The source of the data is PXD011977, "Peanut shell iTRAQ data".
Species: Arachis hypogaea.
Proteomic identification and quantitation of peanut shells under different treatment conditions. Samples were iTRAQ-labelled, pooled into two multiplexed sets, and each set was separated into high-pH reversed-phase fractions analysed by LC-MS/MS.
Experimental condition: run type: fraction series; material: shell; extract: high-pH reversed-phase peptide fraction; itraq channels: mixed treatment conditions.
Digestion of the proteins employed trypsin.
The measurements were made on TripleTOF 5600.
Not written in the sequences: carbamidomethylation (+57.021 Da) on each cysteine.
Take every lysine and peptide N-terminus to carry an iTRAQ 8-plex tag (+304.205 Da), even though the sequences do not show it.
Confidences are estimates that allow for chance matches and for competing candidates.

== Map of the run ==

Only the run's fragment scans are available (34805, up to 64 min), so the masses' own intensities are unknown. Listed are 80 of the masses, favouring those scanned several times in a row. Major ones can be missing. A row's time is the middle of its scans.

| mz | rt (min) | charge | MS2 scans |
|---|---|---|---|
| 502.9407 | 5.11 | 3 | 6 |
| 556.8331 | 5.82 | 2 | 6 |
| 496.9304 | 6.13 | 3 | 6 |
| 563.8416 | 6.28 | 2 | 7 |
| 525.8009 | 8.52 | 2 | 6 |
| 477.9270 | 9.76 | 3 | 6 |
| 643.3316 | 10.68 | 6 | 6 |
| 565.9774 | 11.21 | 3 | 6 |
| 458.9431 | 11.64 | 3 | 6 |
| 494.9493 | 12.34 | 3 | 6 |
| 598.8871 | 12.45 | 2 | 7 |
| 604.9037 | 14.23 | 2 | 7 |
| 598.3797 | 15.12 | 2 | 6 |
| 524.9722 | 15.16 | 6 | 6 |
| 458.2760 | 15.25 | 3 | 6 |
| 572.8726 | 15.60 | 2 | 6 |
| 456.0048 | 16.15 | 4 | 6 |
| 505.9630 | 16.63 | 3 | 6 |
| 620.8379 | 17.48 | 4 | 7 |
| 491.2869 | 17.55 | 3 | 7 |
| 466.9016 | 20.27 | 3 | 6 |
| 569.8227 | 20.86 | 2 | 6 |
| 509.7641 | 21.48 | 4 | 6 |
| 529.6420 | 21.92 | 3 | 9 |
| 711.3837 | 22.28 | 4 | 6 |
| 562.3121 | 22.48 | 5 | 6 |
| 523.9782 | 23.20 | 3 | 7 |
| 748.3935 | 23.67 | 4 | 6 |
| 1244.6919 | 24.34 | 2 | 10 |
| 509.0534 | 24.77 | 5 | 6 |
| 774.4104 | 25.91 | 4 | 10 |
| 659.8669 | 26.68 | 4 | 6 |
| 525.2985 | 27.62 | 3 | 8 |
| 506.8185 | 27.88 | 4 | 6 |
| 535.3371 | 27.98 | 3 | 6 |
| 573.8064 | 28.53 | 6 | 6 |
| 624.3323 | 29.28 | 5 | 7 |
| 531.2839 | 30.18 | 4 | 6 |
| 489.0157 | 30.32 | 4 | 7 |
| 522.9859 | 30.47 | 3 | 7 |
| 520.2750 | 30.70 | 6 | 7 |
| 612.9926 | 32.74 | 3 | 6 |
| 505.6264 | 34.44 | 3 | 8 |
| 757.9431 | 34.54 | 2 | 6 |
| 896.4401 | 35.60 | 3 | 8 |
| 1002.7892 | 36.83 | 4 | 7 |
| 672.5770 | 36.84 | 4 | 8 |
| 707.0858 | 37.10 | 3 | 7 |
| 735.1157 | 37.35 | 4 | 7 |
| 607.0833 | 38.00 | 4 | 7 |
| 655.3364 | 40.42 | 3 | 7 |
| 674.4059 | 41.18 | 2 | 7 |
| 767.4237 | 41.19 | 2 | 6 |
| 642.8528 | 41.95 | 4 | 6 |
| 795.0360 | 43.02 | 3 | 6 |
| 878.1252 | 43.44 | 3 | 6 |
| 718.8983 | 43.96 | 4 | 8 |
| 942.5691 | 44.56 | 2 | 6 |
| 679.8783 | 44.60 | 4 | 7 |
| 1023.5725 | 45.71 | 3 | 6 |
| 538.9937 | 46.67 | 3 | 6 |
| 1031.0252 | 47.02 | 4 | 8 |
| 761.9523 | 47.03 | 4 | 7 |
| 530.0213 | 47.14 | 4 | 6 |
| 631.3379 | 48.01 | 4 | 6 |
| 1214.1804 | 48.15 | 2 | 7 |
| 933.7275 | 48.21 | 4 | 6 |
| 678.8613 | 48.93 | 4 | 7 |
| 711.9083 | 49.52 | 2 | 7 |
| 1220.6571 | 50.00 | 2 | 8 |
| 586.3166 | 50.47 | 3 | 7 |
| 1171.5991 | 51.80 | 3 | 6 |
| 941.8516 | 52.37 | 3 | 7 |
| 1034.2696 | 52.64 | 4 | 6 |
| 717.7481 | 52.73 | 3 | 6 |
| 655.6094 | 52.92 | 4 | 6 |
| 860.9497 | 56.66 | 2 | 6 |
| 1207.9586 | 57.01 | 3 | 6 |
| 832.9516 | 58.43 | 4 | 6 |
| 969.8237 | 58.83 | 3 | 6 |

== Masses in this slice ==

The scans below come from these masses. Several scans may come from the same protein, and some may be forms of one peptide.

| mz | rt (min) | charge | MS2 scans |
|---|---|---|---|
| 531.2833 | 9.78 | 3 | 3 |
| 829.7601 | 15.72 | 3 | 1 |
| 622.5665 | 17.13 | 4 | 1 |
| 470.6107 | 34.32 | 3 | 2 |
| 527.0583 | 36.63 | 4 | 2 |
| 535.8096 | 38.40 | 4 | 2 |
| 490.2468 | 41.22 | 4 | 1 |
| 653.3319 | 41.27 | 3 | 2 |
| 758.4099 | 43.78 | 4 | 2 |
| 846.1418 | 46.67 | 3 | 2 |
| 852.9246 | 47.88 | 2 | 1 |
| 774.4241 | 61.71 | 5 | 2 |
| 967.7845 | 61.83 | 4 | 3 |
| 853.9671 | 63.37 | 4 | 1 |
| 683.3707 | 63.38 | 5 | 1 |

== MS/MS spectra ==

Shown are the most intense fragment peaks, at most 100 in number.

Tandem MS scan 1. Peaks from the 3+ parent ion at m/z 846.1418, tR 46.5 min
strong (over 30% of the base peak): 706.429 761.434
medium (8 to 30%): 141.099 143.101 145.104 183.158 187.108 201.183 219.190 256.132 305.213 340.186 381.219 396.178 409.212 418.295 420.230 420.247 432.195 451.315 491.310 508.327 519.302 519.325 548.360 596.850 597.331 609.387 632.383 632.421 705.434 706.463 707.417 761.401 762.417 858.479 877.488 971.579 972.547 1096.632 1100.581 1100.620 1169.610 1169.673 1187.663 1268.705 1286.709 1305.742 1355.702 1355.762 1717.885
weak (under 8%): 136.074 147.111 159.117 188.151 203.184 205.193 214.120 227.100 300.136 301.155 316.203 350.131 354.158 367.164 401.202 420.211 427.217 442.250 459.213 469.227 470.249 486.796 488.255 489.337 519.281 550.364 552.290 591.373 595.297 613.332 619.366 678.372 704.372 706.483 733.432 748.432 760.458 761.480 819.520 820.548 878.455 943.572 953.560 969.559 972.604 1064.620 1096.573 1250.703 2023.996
Putative peptide: DVIEPLESVSVNMIPTGK
Match confidence: 99%
Peak annotations: 305.213 = intact tag, 340.186 = internal IEP, 420.247 = b(1), 427.217 = internal PLES, 451.315 = y(1), 469.227 = internal EPLE, 491.310 = a(2), 519.302 = b(2), 591.373 = y(3)-H2O, 609.387 = y(3), 632.383 = b(3), 706.429 = y(4), 733.432 = a(4), 761.434 = b(4), 819.520 = y(5), 858.479 = b(5), 943.572 = a(6), 953.560 = b(6)-H2O, 971.579 = b(6), 1064.620 = y(7), 1100.620 = b(7), 1187.663 = b(8), 1250.703 = y(9), 1268.705 = b(9)-H2O, 1286.709 = b(9), 1355.762 = b(10)-H2O, 1717.885 = b(13)

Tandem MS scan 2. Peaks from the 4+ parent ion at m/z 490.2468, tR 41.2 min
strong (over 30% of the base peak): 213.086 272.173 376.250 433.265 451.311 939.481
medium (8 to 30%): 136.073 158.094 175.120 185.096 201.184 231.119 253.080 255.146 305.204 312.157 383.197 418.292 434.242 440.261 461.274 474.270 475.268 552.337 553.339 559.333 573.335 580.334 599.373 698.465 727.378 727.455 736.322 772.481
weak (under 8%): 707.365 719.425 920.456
Putative peptide: QFFPDVAIGYEDPR
Match confidence: 99%
Peak annotations: 136.073 = immonium Y, 158.094 = y(1)-NH3, 175.120 = y(1), 185.096 = y(3)-H2O 2+, 213.086 = internal PD, 255.146 = y(2)-NH3, 272.173 = y(2), 312.157 = internal PDV, 433.265 = b(1), 552.337 = a(2), 580.334 = b(2), 736.322 = y(6), 920.456 = y(8), 939.481 = b(5)

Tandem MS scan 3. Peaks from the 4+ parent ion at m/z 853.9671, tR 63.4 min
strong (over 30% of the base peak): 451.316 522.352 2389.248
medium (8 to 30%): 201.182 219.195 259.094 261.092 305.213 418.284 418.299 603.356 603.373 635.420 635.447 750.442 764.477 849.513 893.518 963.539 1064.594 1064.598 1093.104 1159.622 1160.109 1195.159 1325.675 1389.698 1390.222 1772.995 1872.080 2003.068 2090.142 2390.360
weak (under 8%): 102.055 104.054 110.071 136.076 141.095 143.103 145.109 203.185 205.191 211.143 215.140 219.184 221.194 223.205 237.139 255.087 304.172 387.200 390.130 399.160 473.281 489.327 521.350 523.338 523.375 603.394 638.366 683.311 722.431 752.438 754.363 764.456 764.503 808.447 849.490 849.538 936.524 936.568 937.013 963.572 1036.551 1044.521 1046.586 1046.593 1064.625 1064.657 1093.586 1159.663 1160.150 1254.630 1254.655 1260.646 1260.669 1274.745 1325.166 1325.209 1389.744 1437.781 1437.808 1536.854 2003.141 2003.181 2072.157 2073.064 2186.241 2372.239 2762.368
Putative peptide: LANFVNTPLYVVHVMSIDAMEEIAK
Match confidence: 99%
Peak annotations: 102.055 = immonium E, 104.054 = immonium M, 110.071 = immonium H, 136.076 = immonium Y, 211.143 = internal PL, 259.094 = internal EE, 305.213 = intact tag, 390.130 = internal MEE, 418.299 = b(1), 451.316 = y(1), 489.327 = b(2), 522.352 = y(2), 603.373 = b(3), 635.447 = y(3), 750.442 = b(4), 764.477 = y(4), 849.513 = b(5), 893.518 = y(5), 936.524 = b(14) 2+, 963.572 = b(6), 1036.551 = b(16)-H2O 2+, 1046.593 = b(7)-H2O, 1064.598 = b(7), 1093.104 = b(17)-H2O 2+, 1093.586 = b(17)-NH3 2+, 1159.622 = b(18) 2+, 1195.159 = b(19) 2+, 1260.669 = b(20) 2+, 1274.745 = b(9), 1325.209 = b(21) 2+, 1389.698 = b(22) 2+, 1437.808 = b(10), 1536.854 = b(11), 1772.995 = b(13), 1872.080 = b(14), 2003.141 = b(15), 2072.157 = b(16)-H2O, 2090.142 = b(16), 2186.241 = b(17)-NH3, 2372.239 = b(19)-NH3, 2389.248 = b(19)

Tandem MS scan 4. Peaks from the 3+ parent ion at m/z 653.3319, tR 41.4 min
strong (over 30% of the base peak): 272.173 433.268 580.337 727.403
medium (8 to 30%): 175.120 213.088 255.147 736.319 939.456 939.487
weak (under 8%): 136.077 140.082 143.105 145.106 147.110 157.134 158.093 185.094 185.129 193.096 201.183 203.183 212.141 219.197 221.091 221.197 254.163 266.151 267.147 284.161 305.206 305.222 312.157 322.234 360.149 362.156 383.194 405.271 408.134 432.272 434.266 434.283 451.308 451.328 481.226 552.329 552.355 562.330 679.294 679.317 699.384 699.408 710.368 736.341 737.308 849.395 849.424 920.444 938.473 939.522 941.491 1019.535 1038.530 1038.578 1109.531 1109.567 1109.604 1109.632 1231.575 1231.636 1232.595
The same neutral mass as scan 2, at another charge and at about the same time. Shared peaks include scan 2's b(1), b(2), b(5), y(1), y(2), y(6) and y(8).
Putative peptide: QFFPDVAIGYEDPR
Match confidence: 99%
Peak annotations: 136.077 = immonium Y, 157.134 = internal AI-CO, 158.093 = y(1)-NH3, 175.120 = y(1), 185.094 = y(3)-H2O 2+, 185.129 = internal AI, 193.096 = internal GY-CO, 213.088 = internal PD, 221.091 = internal GY, 255.147 = y(2)-NH3, 272.173 = y(2), 312.157 = internal PDV, 360.149 = y(6)-NH3 2+, 383.194 = internal PDVA, 405.271 = a(1), 433.268 = b(1), 552.355 = a(2), 562.330 = b(2)-H2O, 580.337 = b(2), 679.294 = y(5), 699.408 = a(3), 710.368 = b(3)-NH3, 727.403 = b(3), 736.319 = y(6), 849.424 = y(7), 920.444 = y(8), 939.487 = b(5), 1019.535 = y(9), 1109.604 = b(7), 1231.575 = y(11)

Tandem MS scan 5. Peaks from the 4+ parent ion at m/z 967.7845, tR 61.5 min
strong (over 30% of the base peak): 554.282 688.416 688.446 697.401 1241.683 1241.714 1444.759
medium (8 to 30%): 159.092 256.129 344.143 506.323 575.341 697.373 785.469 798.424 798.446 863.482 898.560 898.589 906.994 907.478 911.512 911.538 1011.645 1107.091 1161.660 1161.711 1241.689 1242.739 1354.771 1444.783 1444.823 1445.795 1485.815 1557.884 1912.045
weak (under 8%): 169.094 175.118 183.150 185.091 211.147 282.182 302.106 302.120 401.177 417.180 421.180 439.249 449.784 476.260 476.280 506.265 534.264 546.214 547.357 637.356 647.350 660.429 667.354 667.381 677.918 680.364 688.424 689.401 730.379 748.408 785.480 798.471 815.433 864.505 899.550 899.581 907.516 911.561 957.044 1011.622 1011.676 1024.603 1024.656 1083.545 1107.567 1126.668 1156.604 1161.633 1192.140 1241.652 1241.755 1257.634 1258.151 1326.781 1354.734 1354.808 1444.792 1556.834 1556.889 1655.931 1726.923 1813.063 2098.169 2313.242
Putative peptide: GNVLPIIDDIMAVDWVSPALPADHLLTPPGSAIR
Match confidence: 99%
Peak annotations: 159.092 = immonium W, 175.118 = y(1), 256.129 = internal SPA, 282.182 = internal PAL, 344.143 = internal IDD, 401.177 = internal VDW, 417.180 = internal MAVD, 421.180 = internal PADH, 476.280 = b(2), 534.264 = internal PADHL, 547.357 = a(3), 554.282 = internal PIIDD, 575.341 = b(3), 647.350 = internal PADHLL, 660.429 = a(4), 680.364 = y(7)-NH3, 688.424 = b(4), 697.401 = y(7), 785.480 = b(5), 798.446 = y(8), 863.482 = y(17) 2+, 898.560 = b(6), 906.994 = y(18) 2+, 911.538 = y(9), 1011.645 = b(7), 1024.603 = y(10), 1107.091 = y(21) 2+, 1126.668 = b(8), 1156.604 = y(22) 2+, 1161.660 = y(11), 1192.140 = y(23) 2+, 1241.714 = b(9), 1326.781 = a(10), 1354.771 = b(10), 1444.792 = y(14), 1485.815 = b(11), 1556.889 = b(12), 1557.884 = y(15), 1655.931 = b(13), 1912.045 = y(19), 2098.169 = y(20)

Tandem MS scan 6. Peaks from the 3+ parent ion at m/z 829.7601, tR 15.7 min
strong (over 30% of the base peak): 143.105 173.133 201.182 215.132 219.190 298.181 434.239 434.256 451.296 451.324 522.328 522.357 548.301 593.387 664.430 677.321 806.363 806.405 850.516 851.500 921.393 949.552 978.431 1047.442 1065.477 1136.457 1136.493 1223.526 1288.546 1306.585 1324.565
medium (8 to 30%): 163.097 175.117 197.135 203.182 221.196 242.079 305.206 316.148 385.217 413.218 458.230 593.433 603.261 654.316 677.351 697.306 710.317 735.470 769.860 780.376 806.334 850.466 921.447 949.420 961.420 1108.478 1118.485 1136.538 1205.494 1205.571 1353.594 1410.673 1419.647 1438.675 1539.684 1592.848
Putative peptide: ENEEN[Deamidated]GSASTLTVDAAAAK
Match confidence: 95%
Peak annotations: 316.148 = internal TVD, 434.256 = b(1), 451.324 = y(1), 522.357 = y(2), 548.301 = b(2), 593.387 = y(3), 664.430 = y(4), 677.351 = b(3), 735.470 = y(5), 921.393 = b(5), 949.552 = y(7), 961.420 = b(6)-NH3, 978.431 = b(6), 1047.442 = b(7)-H2O, 1065.477 = b(7), 1118.485 = b(8)-H2O, 1136.493 = b(8), 1223.526 = b(9), 1306.585 = b(10)-H2O, 1324.565 = b(10), 1419.647 = b(11)-H2O

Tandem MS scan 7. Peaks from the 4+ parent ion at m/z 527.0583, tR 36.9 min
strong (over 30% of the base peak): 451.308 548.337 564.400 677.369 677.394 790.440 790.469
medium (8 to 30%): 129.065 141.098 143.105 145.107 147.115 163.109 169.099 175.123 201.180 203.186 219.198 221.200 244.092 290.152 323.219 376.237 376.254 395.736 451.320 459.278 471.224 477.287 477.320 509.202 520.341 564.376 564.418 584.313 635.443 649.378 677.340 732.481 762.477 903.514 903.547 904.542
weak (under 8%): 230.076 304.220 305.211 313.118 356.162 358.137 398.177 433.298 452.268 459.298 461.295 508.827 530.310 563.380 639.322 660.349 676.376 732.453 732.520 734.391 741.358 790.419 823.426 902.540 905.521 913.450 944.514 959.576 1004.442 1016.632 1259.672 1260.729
Putative peptide: ATAELLLGADNPAIK
Match confidence: 99%
Peak annotations: 244.092 = internal GAD, 358.137 = internal GADN, 376.254 = b(1), 451.320 = y(1), 459.278 = b(2)-H2O, 520.341 = a(3), 548.337 = b(3), 564.400 = y(2), 635.443 = y(3), 677.369 = b(4), 732.481 = y(4), 790.469 = b(5), 903.547 = b(6), 1016.632 = b(7)

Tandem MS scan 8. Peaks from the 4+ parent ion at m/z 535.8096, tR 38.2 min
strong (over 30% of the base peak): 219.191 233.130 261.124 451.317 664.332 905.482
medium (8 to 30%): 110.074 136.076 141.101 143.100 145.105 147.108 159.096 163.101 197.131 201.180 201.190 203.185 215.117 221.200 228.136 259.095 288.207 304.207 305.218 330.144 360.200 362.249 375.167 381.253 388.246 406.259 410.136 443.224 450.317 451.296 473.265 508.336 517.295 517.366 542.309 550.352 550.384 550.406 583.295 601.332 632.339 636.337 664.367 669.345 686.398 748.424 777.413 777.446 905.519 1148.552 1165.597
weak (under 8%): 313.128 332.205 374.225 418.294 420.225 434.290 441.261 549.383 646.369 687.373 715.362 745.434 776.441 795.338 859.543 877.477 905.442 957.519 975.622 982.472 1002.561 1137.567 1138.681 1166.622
Putative peptide: TEELQPYVLNVVK
Match confidence: 99%
Peak annotations: 136.076 = immonium Y, 406.259 = b(1), 434.290 = y(1)-NH3, 451.317 = y(1), 550.384 = y(2), 859.543 = y(5)-NH3, 905.482 = b(5), 1165.597 = b(7)

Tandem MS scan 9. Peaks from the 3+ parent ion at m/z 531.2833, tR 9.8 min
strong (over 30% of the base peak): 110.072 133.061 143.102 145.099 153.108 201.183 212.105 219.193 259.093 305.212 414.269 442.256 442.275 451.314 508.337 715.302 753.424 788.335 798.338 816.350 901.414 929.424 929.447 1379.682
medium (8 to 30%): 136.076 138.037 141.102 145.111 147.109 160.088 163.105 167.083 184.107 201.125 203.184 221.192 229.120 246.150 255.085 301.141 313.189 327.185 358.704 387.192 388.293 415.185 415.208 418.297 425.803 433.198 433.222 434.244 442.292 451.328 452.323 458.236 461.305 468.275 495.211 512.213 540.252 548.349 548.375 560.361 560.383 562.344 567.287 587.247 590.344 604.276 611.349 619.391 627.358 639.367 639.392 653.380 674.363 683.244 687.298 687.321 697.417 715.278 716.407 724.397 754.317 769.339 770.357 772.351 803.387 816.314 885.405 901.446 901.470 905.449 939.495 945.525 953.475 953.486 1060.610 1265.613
Putative peptide: HPNWNMGK
Match confidence: 99%
Peak annotations: 110.072 = immonium H, 305.212 = intact tag, 327.185 = b(3) 2+, 414.269 = a(1), 442.275 = b(1), 451.314 = y(1), 508.337 = y(2), 567.287 = y(7)-NH3 2+, 639.392 = y(3), 653.380 = b(3), 753.424 = y(4), 939.495 = y(5), 953.486 = b(5)

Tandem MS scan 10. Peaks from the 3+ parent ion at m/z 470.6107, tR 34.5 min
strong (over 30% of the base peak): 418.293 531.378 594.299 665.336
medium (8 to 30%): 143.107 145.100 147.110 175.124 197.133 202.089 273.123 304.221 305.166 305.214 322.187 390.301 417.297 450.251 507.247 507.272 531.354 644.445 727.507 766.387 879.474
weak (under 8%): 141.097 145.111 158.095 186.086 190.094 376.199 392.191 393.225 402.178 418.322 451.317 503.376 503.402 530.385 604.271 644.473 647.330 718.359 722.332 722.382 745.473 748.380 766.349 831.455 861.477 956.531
Putative peptide: IILTASGGAFR
Match confidence: 99%
Peak annotations: 158.095 = y(1)-NH3, 186.086 = internal GGA, 305.166 = y(2)-NH3, 305.214 = intact tag, 322.187 = y(2), 376.199 = y(3)-NH3, 390.301 = a(1), 393.225 = y(3), 418.293 = b(1), 450.251 = y(4), 503.376 = a(2), 507.272 = y(5), 531.378 = b(2), 594.299 = y(6), 644.473 = b(3), 647.330 = y(7)-H2O, 665.336 = y(7), 727.507 = b(4)-H2O, 748.380 = y(8)-H2O, 766.387 = y(8), 879.474 = y(9)

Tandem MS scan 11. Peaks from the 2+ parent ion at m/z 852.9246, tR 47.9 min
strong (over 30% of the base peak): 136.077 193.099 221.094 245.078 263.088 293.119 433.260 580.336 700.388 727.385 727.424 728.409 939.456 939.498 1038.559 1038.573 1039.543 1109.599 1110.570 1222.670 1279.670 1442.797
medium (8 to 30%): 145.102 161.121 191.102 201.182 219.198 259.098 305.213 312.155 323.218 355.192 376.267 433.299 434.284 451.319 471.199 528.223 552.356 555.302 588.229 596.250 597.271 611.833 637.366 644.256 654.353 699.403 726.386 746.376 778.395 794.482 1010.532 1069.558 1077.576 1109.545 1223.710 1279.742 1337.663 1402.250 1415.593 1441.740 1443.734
Against scan 4, this peptide measures about 253.14 Da lighter. The peaks in common include scan 4's b(2), b(5) and b(7).
Putative peptide: QFFPDVAIGYED
Match confidence: 99%
Peak annotations: 136.077 = immonium Y, 245.078 = y(2)-H2O, 263.088 = y(2), 305.213 = intact tag, 312.155 = internal PDV, 580.336 = b(2), 596.250 = y(5), 699.403 = a(3), 939.498 = b(5), 1038.559 = b(6), 1109.599 = b(7), 1222.670 = b(8)

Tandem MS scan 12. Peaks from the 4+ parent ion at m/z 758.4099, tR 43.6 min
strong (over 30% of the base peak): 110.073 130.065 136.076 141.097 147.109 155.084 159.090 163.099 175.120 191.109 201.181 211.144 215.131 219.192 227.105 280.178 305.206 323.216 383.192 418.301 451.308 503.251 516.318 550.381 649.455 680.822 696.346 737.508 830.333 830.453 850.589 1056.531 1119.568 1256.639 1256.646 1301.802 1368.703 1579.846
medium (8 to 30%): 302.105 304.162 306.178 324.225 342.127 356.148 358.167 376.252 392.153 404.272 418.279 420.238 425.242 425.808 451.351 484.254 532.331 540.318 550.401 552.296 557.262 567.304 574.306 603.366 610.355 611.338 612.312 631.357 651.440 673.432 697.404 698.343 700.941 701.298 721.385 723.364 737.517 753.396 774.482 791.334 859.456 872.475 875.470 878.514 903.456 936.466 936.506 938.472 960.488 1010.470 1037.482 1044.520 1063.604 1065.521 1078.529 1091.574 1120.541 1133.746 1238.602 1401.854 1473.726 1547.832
Putative peptide: KIPWPAVPEEMSPEAQDLIDR picked at isotope +1
Match confidence: 99%
Peak annotations: 159.090 = immonium W, 175.120 = y(1), 425.808 = b(2) 2+, 516.318 = y(4), 631.357 = y(5), 700.941 = b(7) 2+, 737.517 = b(1), 830.453 = y(7), 850.589 = b(2), 878.514 = b(10) 2+, 1056.531 = y(9), 1091.574 = b(14)-H2O 2+, 1133.746 = b(4), 1301.802 = b(6)

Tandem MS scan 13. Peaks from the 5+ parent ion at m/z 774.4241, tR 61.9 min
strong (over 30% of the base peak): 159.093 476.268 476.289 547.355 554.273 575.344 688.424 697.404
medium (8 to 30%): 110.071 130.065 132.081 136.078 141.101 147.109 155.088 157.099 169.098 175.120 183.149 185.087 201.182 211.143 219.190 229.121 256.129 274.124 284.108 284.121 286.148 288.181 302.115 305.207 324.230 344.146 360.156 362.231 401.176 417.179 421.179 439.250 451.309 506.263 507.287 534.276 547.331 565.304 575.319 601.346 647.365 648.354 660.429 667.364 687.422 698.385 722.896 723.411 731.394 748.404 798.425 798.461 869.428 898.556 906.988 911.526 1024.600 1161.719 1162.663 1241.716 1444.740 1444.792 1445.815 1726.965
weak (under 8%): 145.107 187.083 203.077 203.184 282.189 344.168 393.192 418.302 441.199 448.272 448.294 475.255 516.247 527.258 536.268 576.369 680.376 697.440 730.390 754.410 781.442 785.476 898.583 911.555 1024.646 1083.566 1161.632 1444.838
Same neutral mass as scan 5, at another charge and at about the same time. Recurring here: that scan's b(9), y(1), y(7), y(8), y(9), y(10), y(14) and y(18) 2+.
Putative peptide: GNVLPIIDDIMAVDWVSPALPADHLLTPPGSAIR
Match confidence: 90%
Peak annotations: 110.071 = immonium H, 159.093 = immonium W, 175.120 = y(1), 256.129 = internal SPA, 284.121 = internal PAD, 344.146 = internal IDD, 360.156 = internal DIM, 362.231 = b(1), 401.176 = internal VDW, 417.179 = internal MAVD, 421.179 = internal PADH, 439.250 = internal PIID, 448.272 = a(2), 476.268 = b(2), 547.355 = a(3), 575.344 = b(3), 660.429 = a(4), 667.364 = internal PIIDDI, 680.376 = y(7)-NH3, 688.424 = b(4), 697.404 = y(7), 722.896 = y(14) 2+, 785.476 = b(5), 798.461 = y(8), 898.556 = b(6), 906.988 = y(18) 2+, 911.526 = y(9), 1024.600 = y(10), 1241.716 = b(9), 1444.792 = y(14)

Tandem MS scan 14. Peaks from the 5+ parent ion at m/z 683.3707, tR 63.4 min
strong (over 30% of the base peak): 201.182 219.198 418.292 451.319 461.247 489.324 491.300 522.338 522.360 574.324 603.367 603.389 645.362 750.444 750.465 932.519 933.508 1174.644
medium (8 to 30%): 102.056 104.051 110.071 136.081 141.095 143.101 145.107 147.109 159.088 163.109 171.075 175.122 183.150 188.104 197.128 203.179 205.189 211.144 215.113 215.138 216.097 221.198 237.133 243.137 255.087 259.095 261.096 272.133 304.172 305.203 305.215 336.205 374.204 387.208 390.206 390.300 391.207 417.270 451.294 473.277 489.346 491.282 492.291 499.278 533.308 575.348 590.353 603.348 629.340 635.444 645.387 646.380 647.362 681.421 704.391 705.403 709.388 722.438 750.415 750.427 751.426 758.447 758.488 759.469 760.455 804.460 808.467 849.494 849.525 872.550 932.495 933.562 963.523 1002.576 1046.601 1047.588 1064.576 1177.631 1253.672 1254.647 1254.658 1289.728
Same neutral mass as scan 3, at another charge and at about the same time. The peaks in common include scan 3's b(1), b(2), b(3), b(4), b(5), y(1), y(2) and y(3).
Putative peptide: LANFVNTPLYVVHVMSIDAMEEIAK
Match confidence: 90%
Peak annotations: 102.056 = immonium E, 104.051 = immonium M, 110.071 = immonium H, 305.215 = intact tag, 336.205 = internal VVH, 390.300 = a(1), 418.292 = b(1), 451.319 = y(1), 473.277 = internal PLYV, 489.324 = b(2), 522.360 = y(2), 603.367 = b(3), 635.444 = y(3), 750.444 = b(4), 849.525 = b(5), 1046.601 = b(7)-H2O, 1047.588 = b(7)-NH3
Another precursor seems to contribute: WVGGVELELIAIATGGR [z=3] - 461.247 = y(5), 758.447 = y(8), 932.519 = b(6), 1174.644 = b(8)

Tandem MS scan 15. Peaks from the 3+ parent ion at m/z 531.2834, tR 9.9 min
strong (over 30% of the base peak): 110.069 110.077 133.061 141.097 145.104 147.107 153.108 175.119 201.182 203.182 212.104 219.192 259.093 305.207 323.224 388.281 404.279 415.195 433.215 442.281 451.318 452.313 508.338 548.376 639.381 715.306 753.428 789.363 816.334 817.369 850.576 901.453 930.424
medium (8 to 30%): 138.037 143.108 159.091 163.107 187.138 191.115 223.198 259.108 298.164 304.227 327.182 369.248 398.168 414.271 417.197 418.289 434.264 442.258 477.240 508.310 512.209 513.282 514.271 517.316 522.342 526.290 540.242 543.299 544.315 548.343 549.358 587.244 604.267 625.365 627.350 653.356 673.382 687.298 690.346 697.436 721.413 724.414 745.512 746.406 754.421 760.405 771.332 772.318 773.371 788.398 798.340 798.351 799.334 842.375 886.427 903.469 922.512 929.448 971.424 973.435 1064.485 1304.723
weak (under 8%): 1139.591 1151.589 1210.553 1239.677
Same precursor as scan 9 and at about the same time. Shared peaks include that scan's b(3) 2+, y(1), y(2), y(3) and y(4).
Putative peptide: HPNWNMGK
Match confidence: 90%
Peak annotations: 110.069 = immonium H, 159.091 = immonium W, 327.182 = b(3) 2+, 414.271 = a(1), 451.318 = y(1), 477.240 = b(5) 2+, 508.338 = y(2), 625.365 = a(3), 639.381 = y(3), 653.356 = b(3), 753.428 = y(4)

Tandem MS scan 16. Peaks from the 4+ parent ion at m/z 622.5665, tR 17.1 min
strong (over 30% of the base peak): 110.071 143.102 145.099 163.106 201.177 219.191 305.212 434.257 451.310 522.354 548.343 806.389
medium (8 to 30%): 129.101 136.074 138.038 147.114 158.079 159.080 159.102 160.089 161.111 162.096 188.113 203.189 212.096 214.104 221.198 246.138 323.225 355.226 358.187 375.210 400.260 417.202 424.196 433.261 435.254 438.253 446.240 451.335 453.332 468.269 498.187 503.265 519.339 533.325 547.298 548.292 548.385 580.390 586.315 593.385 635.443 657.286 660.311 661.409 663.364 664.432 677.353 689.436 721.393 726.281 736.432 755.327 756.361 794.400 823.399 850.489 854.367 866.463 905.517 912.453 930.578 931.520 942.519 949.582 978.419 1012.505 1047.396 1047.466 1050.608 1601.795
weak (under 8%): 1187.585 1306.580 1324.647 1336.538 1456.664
The same neutral mass as scan 6, in a different charge state. Shared peaks include that scan's b(1), b(2), b(3), b(6), y(2), y(3) and y(4).
Putative peptide: ENEEN[Deamidated]GSASTLTVDAAAAK
Match confidence: 90%
Peak annotations: 305.212 = intact tag, 434.257 = b(1), 451.310 = y(1), 522.354 = y(2), 548.292 = b(2), 593.385 = y(3), 660.311 = b(3)-NH3, 664.432 = y(4), 677.353 = b(3), 806.389 = b(4), 850.489 = y(6), 978.419 = b(6), 1047.466 = b(7)-H2O, 1050.608 = y(8), 1306.580 = b(10)-H2O

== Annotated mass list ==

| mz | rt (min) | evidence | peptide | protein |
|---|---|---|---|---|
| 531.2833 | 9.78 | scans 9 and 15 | HPNWNMGK | 1-deoxy-D-xylulose-5-phosphate reductoisomerase (A0A445EQ23) |
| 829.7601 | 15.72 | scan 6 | ENEEN[Deamidated]GSASTLTVDAAAAK | spermidine synthase (A0A444Z6Q9) |
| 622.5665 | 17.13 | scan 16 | ENEEN[Deamidated]GSASTLTVDAAAAK | spermidine synthase (A0A444Z6Q9) |
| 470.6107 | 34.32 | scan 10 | IILTASGGAFR | 1-deoxy-D-xylulose-5-phosphate reductoisomerase (A0A445EQ23) |
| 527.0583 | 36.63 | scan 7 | ATAELLLGADNPAIK | Aspartate aminotransferase (A0A445CWF5) |
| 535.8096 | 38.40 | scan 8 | TEELQPYVLNVVK | Aspartate aminotransferase (A0A445CWF5) |
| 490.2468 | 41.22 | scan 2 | QFFPDVAIGYEDPR | spermidine synthase (A0A444Z6Q9) |
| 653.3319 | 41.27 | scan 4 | QFFPDVAIGYEDPR | spermidine synthase (A0A444Z6Q9) |
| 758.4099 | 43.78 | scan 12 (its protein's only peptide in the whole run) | KIPWPAVPEEMSPEAQDLIDR picked at isotope +1 | non-specific serine/threonine protein kinase (A0A445D1U0) (rests on one peptide) |
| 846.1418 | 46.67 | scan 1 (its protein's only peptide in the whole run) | DVIEPLESVSVNMIPTGK | PsbP C-terminal domain-containing protein (A0A445DAB3) (rests on one peptide) |
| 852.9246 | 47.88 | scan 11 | QFFPDVAIGYED | spermidine synthase (A0A444Z6Q9) |
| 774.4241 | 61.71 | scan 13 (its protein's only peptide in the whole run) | GNVLPIIDDIMAVDWVSPALPADHLLTPPGSAIR | Stress-response A/B barrel domain-containing protein (A0A445EPH2) (rests on one peptide) |
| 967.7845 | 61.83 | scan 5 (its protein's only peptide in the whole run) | GNVLPIIDDIMAVDWVSPALPADHLLTPPGSAIR | Stress-response A/B barrel domain-containing protein (A0A445EPH2) (rests on one peptide) |
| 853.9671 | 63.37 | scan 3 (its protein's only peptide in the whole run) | LANFVNTPLYVVHVMSIDAMEEIAK | dihydropyrimidinase (A0A445C471) (rests on one peptide) |
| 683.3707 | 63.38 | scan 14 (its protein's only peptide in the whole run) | LANFVNTPLYVVHVMSIDAMEEIAK | dihydropyrimidinase (A0A445C471) (rests on one peptide) |

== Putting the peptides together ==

- Scans 2, 4, 6, 11 and 16: 3 peptides of spermidine synthase (Ahy_B05g078290, A0A444Z6Q9). These scans cover residues 20-38 and 181-194 of its 419 residues.
- Scans 7 and 8: 2 peptides of Aspartate aminotransferase (Ahy_A06g030505, A0A445CWF5). These scans cover residues 93-105 and 139-153 of its 464 residues.
- Scans 9, 10 and 15: 2 peptides of 1-deoxy-D-xylulose-5-phosphate reductoisomerase (Ahy_A01g001970, A0A445EQ23). These scans cover residues 246-256 and 274-281 of its 473 residues.